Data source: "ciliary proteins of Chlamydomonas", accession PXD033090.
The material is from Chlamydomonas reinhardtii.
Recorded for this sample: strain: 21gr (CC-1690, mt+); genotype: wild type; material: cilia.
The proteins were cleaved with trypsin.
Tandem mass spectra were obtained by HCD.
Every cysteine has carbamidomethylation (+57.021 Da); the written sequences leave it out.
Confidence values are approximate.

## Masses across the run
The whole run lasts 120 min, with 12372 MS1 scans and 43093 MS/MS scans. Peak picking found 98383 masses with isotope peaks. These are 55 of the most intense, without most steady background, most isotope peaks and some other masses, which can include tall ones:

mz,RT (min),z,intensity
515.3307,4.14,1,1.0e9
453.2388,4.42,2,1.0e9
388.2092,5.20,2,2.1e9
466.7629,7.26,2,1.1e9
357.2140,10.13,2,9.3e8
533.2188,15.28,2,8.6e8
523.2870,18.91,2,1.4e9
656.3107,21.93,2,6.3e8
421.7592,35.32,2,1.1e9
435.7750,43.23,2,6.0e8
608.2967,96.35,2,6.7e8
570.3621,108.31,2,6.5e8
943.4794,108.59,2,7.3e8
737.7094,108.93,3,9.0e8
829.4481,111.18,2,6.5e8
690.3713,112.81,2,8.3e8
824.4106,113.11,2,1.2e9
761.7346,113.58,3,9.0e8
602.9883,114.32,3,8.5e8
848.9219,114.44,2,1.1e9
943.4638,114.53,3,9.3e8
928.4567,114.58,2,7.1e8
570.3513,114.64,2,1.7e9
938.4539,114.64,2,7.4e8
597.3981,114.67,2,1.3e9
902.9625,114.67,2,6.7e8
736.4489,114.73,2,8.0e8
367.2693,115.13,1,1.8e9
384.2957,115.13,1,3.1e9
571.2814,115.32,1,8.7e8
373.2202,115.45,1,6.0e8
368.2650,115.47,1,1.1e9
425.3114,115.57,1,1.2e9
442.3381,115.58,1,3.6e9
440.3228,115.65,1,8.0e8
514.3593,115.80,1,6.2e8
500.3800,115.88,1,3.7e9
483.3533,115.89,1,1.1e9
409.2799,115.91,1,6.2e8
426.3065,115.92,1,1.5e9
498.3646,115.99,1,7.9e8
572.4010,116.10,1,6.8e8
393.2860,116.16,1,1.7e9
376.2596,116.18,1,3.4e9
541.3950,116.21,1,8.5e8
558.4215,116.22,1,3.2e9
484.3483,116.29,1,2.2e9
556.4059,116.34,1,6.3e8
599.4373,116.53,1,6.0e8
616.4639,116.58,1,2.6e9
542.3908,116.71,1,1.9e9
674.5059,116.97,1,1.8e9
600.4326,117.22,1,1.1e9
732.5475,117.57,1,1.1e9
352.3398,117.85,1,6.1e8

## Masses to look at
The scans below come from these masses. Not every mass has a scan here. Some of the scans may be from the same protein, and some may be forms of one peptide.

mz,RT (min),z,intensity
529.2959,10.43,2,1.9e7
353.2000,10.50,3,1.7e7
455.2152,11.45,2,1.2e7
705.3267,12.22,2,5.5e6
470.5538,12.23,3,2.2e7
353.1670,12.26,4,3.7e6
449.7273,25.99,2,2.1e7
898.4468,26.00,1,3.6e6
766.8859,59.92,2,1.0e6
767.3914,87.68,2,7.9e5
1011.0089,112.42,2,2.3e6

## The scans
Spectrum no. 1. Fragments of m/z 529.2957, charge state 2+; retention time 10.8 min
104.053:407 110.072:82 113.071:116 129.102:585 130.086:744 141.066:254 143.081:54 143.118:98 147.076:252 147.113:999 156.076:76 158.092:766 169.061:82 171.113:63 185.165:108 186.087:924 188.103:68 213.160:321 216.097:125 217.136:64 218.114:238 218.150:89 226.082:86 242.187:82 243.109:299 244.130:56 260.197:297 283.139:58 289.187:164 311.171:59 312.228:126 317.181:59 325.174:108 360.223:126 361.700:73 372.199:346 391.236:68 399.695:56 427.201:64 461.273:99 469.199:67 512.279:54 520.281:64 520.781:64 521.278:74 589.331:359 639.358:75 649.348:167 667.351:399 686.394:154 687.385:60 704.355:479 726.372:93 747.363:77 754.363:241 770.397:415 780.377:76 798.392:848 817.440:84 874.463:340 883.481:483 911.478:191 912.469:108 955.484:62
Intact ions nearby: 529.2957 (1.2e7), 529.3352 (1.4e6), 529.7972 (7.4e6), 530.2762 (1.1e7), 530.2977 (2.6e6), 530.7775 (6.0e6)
Ranked matches:
#1 NTRPPTMIK	99%
Assignments:
104.053 407 imm. M
110.072 82 unassigned
113.071 116 unassigned
129.102 585 y1-H2O
130.086 744 y1-NH3
141.066 254 unassigned
143.081 54 unassigned
143.118 98 unassigned
147.076 252 unassigned
147.113 999 y1
156.076 76 unassigned
158.092 766 unassigned
169.061 82 unassigned
171.113 63 unassigned
185.165 108 unassigned
186.087 924 unassigned
188.103 68 a2
213.160 321 unassigned
216.097 125 b2
217.136 64 unassigned
218.114 238 unassigned
218.150 89 unassigned
226.082 86 unassigned
242.187 82 y2-H2O
243.109 299 unassigned
244.130 56 unassigned
260.197 297 y2
283.139 58 unassigned
289.187 164 unassigned
311.171 59 unassigned
312.228 126 unassigned
317.181 59 unassigned
325.174 108 b6-H2O^2
360.223 126 unassigned
361.700 73 unassigned
372.199 346 b3
391.236 68 y3
399.695 56 unassigned
427.201 64 internal PPTM
461.273 99 unassigned
469.199 67 unassigned
512.279 54 unassigned
520.281 64 unassigned
520.781 64 parent-NH3^2
521.278 74 parent-NH3^2 13C
589.331 359 y5
639.358 75 a6
649.348 167 b6-H2O
667.351 399 b6
686.394 154 y6
687.385 60 unassigned
704.355 479 unassigned
726.372 93 unassigned
747.363 77 unassigned
754.363 241 unassigned
770.397 415 a7
780.377 76 b7-H2O
798.392 848 b7
817.440 84 unassigned
874.463 340 unassigned
883.481 483 a8
911.478 191 b8
912.469 108 unassigned
955.484 62 unassigned

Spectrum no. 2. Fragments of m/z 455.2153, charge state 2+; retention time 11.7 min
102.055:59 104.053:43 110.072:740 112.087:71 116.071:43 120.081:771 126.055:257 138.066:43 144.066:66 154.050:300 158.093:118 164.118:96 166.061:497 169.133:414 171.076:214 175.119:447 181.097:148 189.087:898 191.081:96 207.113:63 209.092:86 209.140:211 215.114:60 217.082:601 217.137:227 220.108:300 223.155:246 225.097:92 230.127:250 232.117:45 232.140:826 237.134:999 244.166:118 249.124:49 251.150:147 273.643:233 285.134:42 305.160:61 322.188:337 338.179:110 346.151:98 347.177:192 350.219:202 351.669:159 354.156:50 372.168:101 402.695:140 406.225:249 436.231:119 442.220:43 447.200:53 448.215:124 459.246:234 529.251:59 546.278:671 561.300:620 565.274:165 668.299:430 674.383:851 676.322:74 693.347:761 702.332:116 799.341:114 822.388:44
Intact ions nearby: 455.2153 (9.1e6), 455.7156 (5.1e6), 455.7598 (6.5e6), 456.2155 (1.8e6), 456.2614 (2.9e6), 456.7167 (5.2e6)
Ranked matches:
#1 SEFSHFR	99%
Assignments:
102.055 59 imm. E
104.053 43 unassigned
110.072 740 imm. H
112.087 71 imm. R-NH3
116.071 43 unassigned
120.081 771 imm. F
126.055 257 unassigned
138.066 43 unassigned
144.066 66 unassigned
154.050 300 unassigned
158.093 118 y1-NH3
164.118 96 unassigned
166.061 497 unassigned
169.133 414 unassigned
171.076 214 unassigned
175.119 447 y1
181.097 148 unassigned
189.087 898 a2
191.081 96 unassigned
207.113 63 unassigned
209.092 86 unassigned
209.140 211 unassigned
215.114 60 unassigned
217.082 601 b2
217.137 227 unassigned
220.108 300 unassigned
223.155 246 unassigned
225.097 92 unassigned
230.127 250 unassigned
232.117 45 unassigned
232.140 826 unassigned
237.134 999 unassigned
244.166 118 unassigned
249.124 49 unassigned
251.150 147 unassigned
273.643 233 y4^2
285.134 42 unassigned
305.160 61 y2-NH3
322.188 337 y2
338.179 110 unassigned
346.151 98 unassigned
347.177 192 y5^2
350.219 202 unassigned
351.669 159 unassigned
354.156 50 internal FSH-H2O
372.168 101 internal FSH
402.695 140 y6-H2O^2
406.225 249 unassigned
436.231 119 unassigned
442.220 43 y3-NH3
447.200 53 unassigned
448.215 124 unassigned
459.246 234 y3
529.251 59 y4-NH3
546.278 671 y4
561.300 620 unassigned
565.274 165 unassigned
668.299 430 unassigned
674.383 851 unassigned
676.322 74 y5-NH3
693.347 761 y5
702.332 116 unassigned
799.341 114 unassigned
822.388 44 y6
Likely also present: VHILTDGR, 2+, precursor 455.76. Ions: 232.140 = y2; 237.134 = b2; 350.219 = b3; 448.215 = y4; 561.300 = y5; 674.383 = y6

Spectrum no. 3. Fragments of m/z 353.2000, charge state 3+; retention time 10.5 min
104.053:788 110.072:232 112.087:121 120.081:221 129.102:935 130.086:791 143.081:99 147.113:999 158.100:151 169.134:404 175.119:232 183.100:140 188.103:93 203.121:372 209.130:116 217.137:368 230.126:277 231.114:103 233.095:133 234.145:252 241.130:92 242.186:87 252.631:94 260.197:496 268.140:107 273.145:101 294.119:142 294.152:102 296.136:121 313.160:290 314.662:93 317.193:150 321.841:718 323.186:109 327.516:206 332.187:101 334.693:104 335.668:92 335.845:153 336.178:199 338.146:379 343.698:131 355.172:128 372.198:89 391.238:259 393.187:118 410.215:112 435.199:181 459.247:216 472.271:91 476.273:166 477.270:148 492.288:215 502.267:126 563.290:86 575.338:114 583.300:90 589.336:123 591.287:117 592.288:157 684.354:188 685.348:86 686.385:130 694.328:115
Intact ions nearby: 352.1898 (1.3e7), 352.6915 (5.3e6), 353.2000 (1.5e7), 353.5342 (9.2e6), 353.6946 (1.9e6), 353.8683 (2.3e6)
The same neutral mass as scan 1, at another charge and at about the same time. Shared peaks include scan 1's b3, y1, y2, y3, y5 and y6.
Ranked matches:
#1 NTRPPTMIK	99%
Assignments:
104.053 788 imm. M
110.072 232 unassigned
112.087 121 imm. R-NH3
120.081 221 unassigned
129.102 935 y1-H2O
130.086 791 y1-NH3
143.081 99 unassigned
147.113 999 y1
158.100 151 unassigned
169.134 404 unassigned
175.119 232 unassigned
183.100 140 unassigned
188.103 93 a2
203.121 372 unassigned
209.130 116 unassigned
217.137 368 unassigned
230.126 277 unassigned
231.114 103 unassigned
233.095 133 unassigned
234.145 252 unassigned
241.130 92 unassigned
242.186 87 y2-H2O
252.631 94 unassigned
260.197 496 y2
268.140 107 unassigned
273.145 101 unassigned
294.119 142 unassigned
294.152 102 unassigned
296.136 121 unassigned
313.160 290 unassigned
314.662 93 unassigned
317.193 150 unassigned
321.841 718 unassigned
323.186 109 unassigned
327.516 206 unassigned
332.187 101 unassigned
334.693 104 y6-H2O^2
335.668 92 unassigned
335.845 153 unassigned
336.178 199 unassigned
338.146 379 unassigned
343.698 131 y6^2
355.172 128 b3-NH3
372.198 89 b3
391.238 259 y3
393.187 118 unassigned
410.215 112 unassigned
435.199 181 unassigned
459.247 216 unassigned
472.271 91 y8^2
476.273 166 unassigned
477.270 148 unassigned
492.288 215 y4
502.267 126 unassigned
563.290 86 unassigned
575.338 114 unassigned
583.300 90 unassigned
589.336 123 y5
591.287 117 unassigned
592.288 157 unassigned
684.354 188 unassigned
685.348 86 unassigned
686.385 130 y6
694.328 115 unassigned

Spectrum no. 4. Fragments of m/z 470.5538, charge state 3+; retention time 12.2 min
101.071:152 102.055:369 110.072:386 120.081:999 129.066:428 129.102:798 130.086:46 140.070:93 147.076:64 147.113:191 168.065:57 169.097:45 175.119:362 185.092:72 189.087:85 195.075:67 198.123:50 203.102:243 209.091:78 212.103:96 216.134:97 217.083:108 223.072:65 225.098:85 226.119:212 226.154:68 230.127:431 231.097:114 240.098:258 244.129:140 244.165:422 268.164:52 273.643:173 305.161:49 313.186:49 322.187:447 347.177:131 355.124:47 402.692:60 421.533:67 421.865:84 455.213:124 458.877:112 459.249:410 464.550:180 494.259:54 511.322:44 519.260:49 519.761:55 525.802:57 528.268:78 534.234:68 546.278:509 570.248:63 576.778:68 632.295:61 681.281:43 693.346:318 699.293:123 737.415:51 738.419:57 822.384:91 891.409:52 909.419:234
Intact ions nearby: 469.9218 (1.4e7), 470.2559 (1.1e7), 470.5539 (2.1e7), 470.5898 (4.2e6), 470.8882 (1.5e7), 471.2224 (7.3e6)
Relative to scan 2, the neutral mass is about 500.22 Da heavier. Shared peaks include scan 2's y1, y2, y3, y4, y4^2, y5, y5^2 and y6.
Ranked matches:
#1 EQDKSEFSHFR	99%
Assignments:
101.071 152 imm. Q
102.055 369 a1
110.072 386 imm. H
120.081 999 imm. F
129.066 428 unassigned
129.102 798 unassigned
130.086 46 unassigned
140.070 93 unassigned
147.076 64 unassigned
147.113 191 unassigned
168.065 57 unassigned
169.097 45 unassigned
175.119 362 y1
185.092 72 unassigned
189.087 85 internal SE-CO
195.075 67 unassigned
198.123 50 internal KS-H2O
203.102 243 unassigned
209.091 78 unassigned
212.103 96 unassigned
216.134 97 internal KS
217.083 108 internal SE
223.072 65 unassigned
225.098 85 internal SH
226.119 212 unassigned
226.154 68 unassigned
230.127 431 y3^2
231.097 114 unassigned
240.098 258 b2-H2O
244.129 140 internal DK
244.165 422 unassigned
268.164 52 unassigned
273.643 173 y4^2
305.161 49 y2-NH3
313.186 49 unassigned
322.187 447 y2
347.177 131 y5^2
355.124 47 b3-H2O
402.692 60 y6-H2O^2
421.533 67 unassigned
421.865 84 unassigned
455.213 124 y7^2
458.877 112 unassigned
459.249 410 y3
464.550 180 parent-H2O^3
494.259 54 unassigned
511.322 44 unassigned
519.260 49 y8^2
519.761 55 y8^2 13C
525.802 57 unassigned
528.268 78 y4-H2O
534.234 68 unassigned
546.278 509 y4
570.248 63 b5-H2O
576.778 68 y9^2
632.295 61 y10-NH3^2
681.281 43 unassigned
693.346 318 y5
699.293 123 b6-H2O
737.415 51 unassigned
738.419 57 unassigned
822.384 91 y6
891.409 52 y7-H2O
909.419 234 y7

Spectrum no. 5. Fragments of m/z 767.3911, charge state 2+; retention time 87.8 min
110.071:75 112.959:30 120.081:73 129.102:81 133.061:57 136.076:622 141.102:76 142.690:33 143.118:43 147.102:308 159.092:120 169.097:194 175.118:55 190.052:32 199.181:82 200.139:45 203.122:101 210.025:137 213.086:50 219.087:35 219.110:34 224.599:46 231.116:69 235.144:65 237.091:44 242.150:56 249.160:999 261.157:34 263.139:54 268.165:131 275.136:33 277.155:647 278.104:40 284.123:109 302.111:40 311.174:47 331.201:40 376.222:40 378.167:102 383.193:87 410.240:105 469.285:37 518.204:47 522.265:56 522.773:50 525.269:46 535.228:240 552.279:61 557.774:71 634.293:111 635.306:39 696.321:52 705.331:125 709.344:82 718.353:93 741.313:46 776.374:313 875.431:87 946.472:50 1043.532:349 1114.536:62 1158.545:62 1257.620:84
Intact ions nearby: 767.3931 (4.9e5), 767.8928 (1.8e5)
Ranked matches:
#1 LYVDPAVAAVCNNK	99%
Assignments:
110.071 75 unassigned
112.959 30 unassigned
120.081 73 unassigned
129.102 81 y1-H2O
133.061 57 unassigned
136.076 622 imm. Y
141.102 76 internal PA-CO
142.690 33 unassigned
143.118 43 unassigned
147.102 308 unassigned
159.092 120 unassigned
169.097 194 internal PA
175.118 55 unassigned
190.052 32 unassigned
199.181 82 unassigned
200.139 45 unassigned
203.122 101 unassigned
210.025 137 unassigned
213.086 50 internal DP
219.087 35 unassigned
219.110 34 unassigned
224.599 46 unassigned
231.116 69 unassigned
235.144 65 internal YV-CO
237.091 44 unassigned
242.150 56 internal AVA
249.160 999 a2
261.157 34 y2
263.139 54 internal YV
268.165 131 internal PAV
275.136 33 unassigned
277.155 647 b2
278.104 40 unassigned
284.123 109 internal DPA
302.111 40 unassigned
311.174 47 unassigned
331.201 40 unassigned
376.222 40 b3
378.167 102 internal YVD
383.193 87 internal VDPA
410.240 105 internal PAVAA
469.285 37 unassigned
518.204 47 y4-NH3
522.265 56 y10^2
522.773 50 unassigned
525.269 46 unassigned
535.228 240 y4
552.279 61 unassigned
557.774 71 unassigned
634.293 111 y5
635.306 39 unassigned
696.321 52 unassigned
705.331 125 y6
709.344 82 unassigned
718.353 93 unassigned
741.313 46 unassigned
776.374 313 y7
875.431 87 y8
946.472 50 y9
1043.532 349 y10
1114.536 62 unassigned
1158.545 62 y11
1257.620 84 y12

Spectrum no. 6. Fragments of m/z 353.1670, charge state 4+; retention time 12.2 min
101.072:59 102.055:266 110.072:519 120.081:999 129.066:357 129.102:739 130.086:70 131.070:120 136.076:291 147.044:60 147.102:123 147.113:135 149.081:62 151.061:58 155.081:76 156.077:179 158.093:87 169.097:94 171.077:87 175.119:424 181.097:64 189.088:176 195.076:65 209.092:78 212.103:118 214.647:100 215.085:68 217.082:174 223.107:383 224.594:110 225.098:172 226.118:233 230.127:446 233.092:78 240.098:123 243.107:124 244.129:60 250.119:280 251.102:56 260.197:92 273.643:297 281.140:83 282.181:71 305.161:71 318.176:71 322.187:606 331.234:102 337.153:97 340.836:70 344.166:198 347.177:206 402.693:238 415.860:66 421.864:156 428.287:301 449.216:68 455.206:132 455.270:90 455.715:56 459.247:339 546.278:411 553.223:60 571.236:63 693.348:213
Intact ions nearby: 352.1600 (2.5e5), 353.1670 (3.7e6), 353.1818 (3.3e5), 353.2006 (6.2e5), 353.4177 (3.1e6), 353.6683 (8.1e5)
The same neutral mass as scan 4, in a different charge state and at about the same time. The peaks in common include scan 4's y1, y2, y3, y3^2, y4, y4^2, y5 and y5^2.
Ranked matches:
#1 EQDKSEFSHFR	99%
Assignments:
101.072 59 imm. Q
102.055 266 a1
110.072 519 imm. H
120.081 999 imm. F
129.066 357 unassigned
129.102 739 unassigned
130.086 70 unassigned
131.070 120 unassigned
136.076 291 unassigned
147.044 60 unassigned
147.102 123 unassigned
147.113 135 unassigned
149.081 62 unassigned
151.061 58 unassigned
155.081 76 unassigned
156.077 179 unassigned
158.093 87 y1-NH3
169.097 94 unassigned
171.077 87 unassigned
175.119 424 y1
181.097 64 unassigned
189.088 176 internal SE-CO
195.076 65 unassigned
209.092 78 unassigned
212.103 118 unassigned
214.647 100 unassigned
215.085 68 unassigned
217.082 174 internal SE
223.107 383 unassigned
224.594 110 unassigned
225.098 172 internal SH
226.118 233 unassigned
230.127 446 y3^2
233.092 78 unassigned
240.098 123 b2-H2O
243.107 124 unassigned
244.129 60 internal DK
250.119 280 unassigned
251.102 56 unassigned
260.197 92 unassigned
273.643 297 y4^2
281.140 83 unassigned
282.181 71 unassigned
305.161 71 y2-NH3
318.176 71 unassigned
322.187 606 y2
331.234 102 unassigned
337.153 97 unassigned
340.836 70 unassigned
344.166 198 unassigned
347.177 206 y5^2
402.693 238 y6-H2O^2
415.860 66 unassigned
421.864 156 unassigned
428.287 301 unassigned
449.216 68 unassigned
455.206 132 unassigned
455.270 90 unassigned
455.715 56 unassigned
459.247 339 y3
546.278 411 y4
553.223 60 unassigned
571.236 63 b5-NH3
693.348 213 y5

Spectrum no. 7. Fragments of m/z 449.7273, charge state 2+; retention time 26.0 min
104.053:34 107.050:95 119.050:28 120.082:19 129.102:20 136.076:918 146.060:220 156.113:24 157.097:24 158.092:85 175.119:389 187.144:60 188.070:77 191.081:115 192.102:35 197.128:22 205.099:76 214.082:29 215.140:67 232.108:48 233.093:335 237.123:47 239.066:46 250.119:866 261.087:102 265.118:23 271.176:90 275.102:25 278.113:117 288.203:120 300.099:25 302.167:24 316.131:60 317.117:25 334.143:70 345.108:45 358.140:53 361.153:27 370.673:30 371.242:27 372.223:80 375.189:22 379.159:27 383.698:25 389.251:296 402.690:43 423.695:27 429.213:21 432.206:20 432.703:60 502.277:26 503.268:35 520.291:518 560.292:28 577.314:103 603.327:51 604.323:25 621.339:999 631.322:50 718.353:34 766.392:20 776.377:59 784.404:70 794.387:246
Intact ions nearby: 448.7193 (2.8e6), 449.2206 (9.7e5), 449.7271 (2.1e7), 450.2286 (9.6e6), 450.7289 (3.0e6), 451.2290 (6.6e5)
Ranked matches:
#1 NYTMTIR	99%
Assignments:
104.053 34 imm. M
107.050 95 unassigned
119.050 28 unassigned
120.082 19 unassigned
129.102 20 unassigned
136.076 918 imm. Y
146.060 220 unassigned
156.113 24 unassigned
157.097 24 unassigned
158.092 85 y1-NH3
175.119 389 y1
187.144 60 internal TI-CO
188.070 77 unassigned
191.081 115 unassigned
192.102 35 unassigned
197.128 22 internal TI-H2O
205.099 76 unassigned
214.082 29 unassigned
215.140 67 internal TI
232.108 48 unassigned
233.093 335 unassigned
237.123 47 internal YT-CO
239.066 46 unassigned
250.119 866 a2
261.087 102 b2-NH3
265.118 23 internal YT
271.176 90 y2-NH3
275.102 25 unassigned
278.113 117 b2
288.203 120 y2
300.099 25 unassigned
302.167 24 y5-H2O^2
316.131 60 internal TMT-H2O
317.117 25 unassigned
334.143 70 internal TMT
345.108 45 unassigned
358.140 53 unassigned
361.153 27 b3-H2O
370.673 30 unassigned
371.242 27 y3-H2O
372.223 80 y3-NH3
375.189 22 unassigned
379.159 27 b3
383.698 25 y6-H2O^2
389.251 296 y3
402.690 43 unassigned
423.695 27 unassigned
429.213 21 unassigned
432.206 20 unassigned
432.703 60 unassigned
502.277 26 y4-H2O
503.268 35 y4-NH3
520.291 518 y4
560.292 28 unassigned
577.314 103 unassigned
603.327 51 y5-H2O
604.323 25 unassigned
621.339 999 y5
631.322 50 unassigned
718.353 34 unassigned
766.392 20 y6-H2O
776.377 59 unassigned
784.404 70 y6
794.387 246 unassigned

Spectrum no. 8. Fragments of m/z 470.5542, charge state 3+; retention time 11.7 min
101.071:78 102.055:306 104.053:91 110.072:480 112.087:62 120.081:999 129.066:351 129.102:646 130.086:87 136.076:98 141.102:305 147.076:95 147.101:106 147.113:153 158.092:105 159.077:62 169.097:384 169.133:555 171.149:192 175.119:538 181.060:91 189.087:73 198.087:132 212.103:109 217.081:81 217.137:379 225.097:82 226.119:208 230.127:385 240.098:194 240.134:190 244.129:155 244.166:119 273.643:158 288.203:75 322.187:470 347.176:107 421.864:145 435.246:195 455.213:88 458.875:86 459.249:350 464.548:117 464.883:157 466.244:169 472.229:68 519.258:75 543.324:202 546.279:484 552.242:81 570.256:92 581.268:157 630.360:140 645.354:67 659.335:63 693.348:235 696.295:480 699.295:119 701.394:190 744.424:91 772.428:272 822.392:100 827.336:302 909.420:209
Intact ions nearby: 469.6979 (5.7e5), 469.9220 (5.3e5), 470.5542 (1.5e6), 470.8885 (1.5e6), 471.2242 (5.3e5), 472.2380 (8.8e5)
Same precursor as scan 4. The peaks in common include that scan's y4, y4^2, y5, y5^2, y6, y7, y7^2 and y8^2.
Ranked matches:
#1 EQDKSEFSHFR	99%
Assignments:
101.071 78 imm. Q
102.055 306 a1
104.053 91 unassigned
110.072 480 imm. H
112.087 62 imm. R-NH3
120.081 999 imm. F
129.066 351 unassigned
129.102 646 unassigned
130.086 87 unassigned
136.076 98 unassigned
141.102 305 unassigned
147.076 95 unassigned
147.101 106 unassigned
147.113 153 unassigned
158.092 105 y1-NH3
159.077 62 unassigned
169.097 384 unassigned
169.133 555 unassigned
171.149 192 unassigned
175.119 538 y1
181.060 91 unassigned
189.087 73 internal SE-CO
198.087 132 unassigned
212.103 109 unassigned
217.081 81 internal SE
217.137 379 unassigned
225.097 82 internal SH
226.119 208 unassigned
230.127 385 y3^2
240.098 194 b2-H2O
240.134 190 unassigned
244.129 155 internal DK
244.166 119 unassigned
273.643 158 y4^2
288.203 75 unassigned
322.187 470 y2
347.176 107 y5^2
421.864 145 unassigned
435.246 195 unassigned
455.213 88 y7^2
458.875 86 unassigned
459.249 350 y3
464.548 117 parent-H2O^3
464.883 157 parent-NH3^3
466.244 169 unassigned
472.229 68 unassigned
519.258 75 y8^2
543.324 202 unassigned
546.279 484 y4
552.242 81 unassigned
570.256 92 b5-H2O
581.268 157 unassigned
630.360 140 unassigned
645.354 67 unassigned
659.335 63 unassigned
693.348 235 y5
696.295 480 unassigned
699.295 119 b6-H2O
701.394 190 unassigned
744.424 91 unassigned
772.428 272 unassigned
822.392 100 y6
827.336 302 unassigned
909.420 209 y7

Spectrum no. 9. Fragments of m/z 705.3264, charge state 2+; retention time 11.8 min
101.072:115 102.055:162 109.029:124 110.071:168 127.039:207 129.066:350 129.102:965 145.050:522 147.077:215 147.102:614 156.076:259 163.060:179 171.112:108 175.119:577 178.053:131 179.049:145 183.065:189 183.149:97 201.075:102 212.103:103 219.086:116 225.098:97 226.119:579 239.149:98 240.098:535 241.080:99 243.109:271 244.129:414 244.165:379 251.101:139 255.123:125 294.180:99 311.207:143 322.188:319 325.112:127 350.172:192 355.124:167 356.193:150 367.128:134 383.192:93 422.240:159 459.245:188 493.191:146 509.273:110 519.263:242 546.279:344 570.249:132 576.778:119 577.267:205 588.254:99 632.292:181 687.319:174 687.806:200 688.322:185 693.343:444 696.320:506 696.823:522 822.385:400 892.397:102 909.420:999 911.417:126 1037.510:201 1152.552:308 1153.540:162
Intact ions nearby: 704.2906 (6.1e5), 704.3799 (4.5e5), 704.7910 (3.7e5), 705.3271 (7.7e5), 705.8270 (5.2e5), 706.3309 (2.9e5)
The same neutral mass as scan 6, at another charge and at about the same time. The peaks in common include scan 6's y1, y2, y3, y4 and y5.
Ranked matches:
#1 EQDKSEFSHFR	99%
Assignments:
101.072 115 imm. Q
102.055 162 a1
109.029 124 unassigned
110.071 168 imm. H
127.039 207 unassigned
129.066 350 unassigned
129.102 965 unassigned
145.050 522 unassigned
147.077 215 unassigned
147.102 614 unassigned
156.076 259 unassigned
163.060 179 unassigned
171.112 108 unassigned
175.119 577 y1
178.053 131 unassigned
179.049 145 unassigned
183.065 189 unassigned
183.149 97 unassigned
201.075 102 unassigned
212.103 103 unassigned
219.086 116 unassigned
225.098 97 internal SH
226.119 579 unassigned
239.149 98 unassigned
240.098 535 b2-H2O
241.080 99 b2-NH3
243.109 271 unassigned
244.129 414 internal DK
244.165 379 unassigned
251.101 139 unassigned
255.123 125 unassigned
294.180 99 unassigned
311.207 143 unassigned
322.188 319 y2
325.112 127 unassigned
350.172 192 unassigned
355.124 167 b3-H2O
356.193 150 unassigned
367.128 134 unassigned
383.192 93 unassigned
422.240 159 unassigned
459.245 188 y3
493.191 146 unassigned
509.273 110 unassigned
519.263 242 y8^2
546.279 344 y4
570.249 132 b5-H2O
576.778 119 y9^2
577.267 205 unassigned
588.254 99 b5
632.292 181 y10-NH3^2
687.319 174 unassigned
687.806 200 unassigned
688.322 185 unassigned
693.343 444 y5
696.320 506 parent-H2O^2
696.823 522 parent-NH3^2
822.385 400 y6
892.397 102 y7-NH3
909.420 999 y7
911.417 126 unassigned
1037.510 201 y8
1152.552 308 y9
1153.540 162 unassigned

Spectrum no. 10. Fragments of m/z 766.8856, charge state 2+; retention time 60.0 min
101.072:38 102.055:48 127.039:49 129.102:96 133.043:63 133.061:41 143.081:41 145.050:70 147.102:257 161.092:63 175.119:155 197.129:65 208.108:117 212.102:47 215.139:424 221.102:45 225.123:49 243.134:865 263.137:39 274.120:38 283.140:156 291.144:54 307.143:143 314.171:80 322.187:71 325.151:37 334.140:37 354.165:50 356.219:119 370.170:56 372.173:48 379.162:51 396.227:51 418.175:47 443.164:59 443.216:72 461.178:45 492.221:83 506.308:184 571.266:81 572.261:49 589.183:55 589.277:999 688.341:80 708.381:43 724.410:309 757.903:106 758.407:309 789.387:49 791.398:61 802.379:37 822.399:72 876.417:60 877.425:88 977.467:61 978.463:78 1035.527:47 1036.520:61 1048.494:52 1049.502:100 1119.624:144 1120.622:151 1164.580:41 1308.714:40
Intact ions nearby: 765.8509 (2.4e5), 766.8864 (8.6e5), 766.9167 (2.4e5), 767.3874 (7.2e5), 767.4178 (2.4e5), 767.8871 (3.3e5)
Ranked matches:
#1 IELEATSTVPGQCK	99%
Assignments:
101.072 38 imm. Q
102.055 48 imm. E
127.039 49 unassigned
129.102 96 y1-H2O
133.043 63 imm. C(cam)
133.061 41 unassigned
143.081 41 unassigned
145.050 70 unassigned
147.102 257 unassigned
161.092 63 unassigned
175.119 155 unassigned
197.129 65 internal VP
208.108 117 unassigned
212.102 47 unassigned
215.139 424 a2
221.102 45 unassigned
225.123 49 b2-H2O
243.134 865 b2
263.137 39 unassigned
274.120 38 unassigned
283.140 156 internal PGQ
291.144 54 unassigned
307.143 143 y2
314.171 80 internal LEA
322.187 71 unassigned
325.151 37 unassigned
334.140 37 unassigned
354.165 50 internal ELE-H2O
356.219 119 b3
370.170 56 unassigned
372.173 48 internal ELE
379.162 51 unassigned
396.227 51 unassigned
418.175 47 y3-NH3
443.164 59 unassigned
443.216 72 unassigned
461.178 45 unassigned
492.221 83 y4
506.308 184 unassigned
571.266 81 unassigned
572.261 49 unassigned
589.183 55 unassigned
589.277 999 y5
688.341 80 y6
708.381 43 unassigned
724.410 309 unassigned
757.903 106 unassigned
758.407 309 unassigned
789.387 49 y7
791.398 61 unassigned
802.379 37 unassigned
822.399 72 unassigned
876.417 60 y8
877.425 88 unassigned
977.467 61 y9
978.463 78 unassigned
1035.527 47 unassigned
1036.520 61 unassigned
1048.494 52 y10
1049.502 100 unassigned
1119.624 144 unassigned
1120.622 151 unassigned
1164.580 41 unassigned
1308.714 40 unassigned

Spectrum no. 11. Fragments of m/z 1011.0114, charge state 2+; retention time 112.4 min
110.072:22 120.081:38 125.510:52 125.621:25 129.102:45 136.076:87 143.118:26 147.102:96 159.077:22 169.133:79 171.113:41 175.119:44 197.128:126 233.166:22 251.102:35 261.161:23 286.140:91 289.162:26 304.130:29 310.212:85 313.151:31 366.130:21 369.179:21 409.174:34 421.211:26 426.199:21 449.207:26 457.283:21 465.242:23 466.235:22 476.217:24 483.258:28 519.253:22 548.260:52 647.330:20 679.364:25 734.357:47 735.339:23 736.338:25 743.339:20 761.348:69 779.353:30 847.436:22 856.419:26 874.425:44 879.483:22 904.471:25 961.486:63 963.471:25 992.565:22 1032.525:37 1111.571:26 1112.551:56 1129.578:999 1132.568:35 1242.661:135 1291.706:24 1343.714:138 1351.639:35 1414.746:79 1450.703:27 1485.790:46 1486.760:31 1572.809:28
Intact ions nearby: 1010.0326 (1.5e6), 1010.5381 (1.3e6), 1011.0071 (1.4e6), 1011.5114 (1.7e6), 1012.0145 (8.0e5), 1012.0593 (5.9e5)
Ranked matches:
#1 GLDYSAATLPAGGLSVCVNR	99%
Assignments:
110.072 22 unassigned
120.081 38 unassigned
125.510 52 unassigned
125.621 25 unassigned
129.102 45 unassigned
136.076 87 imm. Y
143.118 26 a2
147.102 96 unassigned
159.077 22 internal SA
169.133 79 unassigned
171.113 41 b2
175.119 44 y1
197.128 126 unassigned
233.166 22 unassigned
251.102 35 internal YS
261.161 23 unassigned
286.140 91 b3
289.162 26 y2
304.130 29 unassigned
310.212 85 unassigned
313.151 31 unassigned
366.130 21 internal DYS
369.179 21 unassigned
409.174 34 unassigned
421.211 26 a4
426.199 21 unassigned
449.207 26 b4
457.283 21 unassigned
465.242 23 unassigned
466.235 22 unassigned
476.217 24 unassigned
483.258 28 internal PAGGLS
519.253 22 unassigned
548.260 52 y4
647.330 20 y5
679.364 25 unassigned
734.357 47 y6
735.339 23 unassigned
736.338 25 unassigned
743.339 20 unassigned
761.348 69 b8-H2O
779.353 30 b8
847.436 22 y7
856.419 26 unassigned
874.425 44 b9-H2O
879.483 22 unassigned
904.471 25 y8
961.486 63 y9
963.471 25 unassigned
992.565 22 unassigned
1032.525 37 y10
1111.571 26 y11-H2O
1112.551 56 y11-NH3
1129.578 999 y11
1132.568 35 unassigned
1242.661 135 y12
1291.706 24 unassigned
1343.714 138 y13
1351.639 35 unassigned
1414.746 79 y14
1450.703 27 unassigned
1485.790 46 y15
1486.760 31 unassigned
1572.809 28 y16

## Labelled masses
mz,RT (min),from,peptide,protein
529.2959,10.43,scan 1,NTRPPTMIK,Uncharacterized protein (A0A2K3DTN6)
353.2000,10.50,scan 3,NTRPPTMIK,Uncharacterized protein (A0A2K3DTN6)
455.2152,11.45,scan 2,SEFSHFR,Uncharacterized protein (A0A2K3DTN6)
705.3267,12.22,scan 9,EQDKSEFSHFR,Uncharacterized protein (A0A2K3DTN6)
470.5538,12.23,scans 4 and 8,EQDKSEFSHFR,Uncharacterized protein (A0A2K3DTN6)
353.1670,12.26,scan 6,EQDKSEFSHFR,Uncharacterized protein (A0A2K3DTN6)
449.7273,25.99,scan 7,NYTMTIR,Uncharacterized protein (A0A2K3DTN6)
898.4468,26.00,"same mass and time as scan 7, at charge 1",NYTMTIR,Uncharacterized protein (A0A2K3DTN6)
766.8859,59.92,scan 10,IELEATSTVPGQCK,Pherophorin-C3 protein (Q3HTK4)
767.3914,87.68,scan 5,LYVDPAVAAVCNNK,Pherophorin-C3 protein (Q3HTK4)
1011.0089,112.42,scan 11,GLDYSAATLPAGGLSVCVNR,Pherophorin-C3 protein (Q3HTK4)

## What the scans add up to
- Scans 1, 2, 3, 4, 6, 7, 8 and 9: 4 peptides of Uncharacterized protein (CHLRE_04g216203v5, A0A2K3DTN6). These scans cover residues 9-35 of its 87 residues.
- Scans 5, 10 and 11: 3 peptides of Pherophorin-C3 protein (CHLRE_06g278162v5, Q3HTK4). These scans cover residues 145-164, 317-330 and 341-354 of its 443 residues.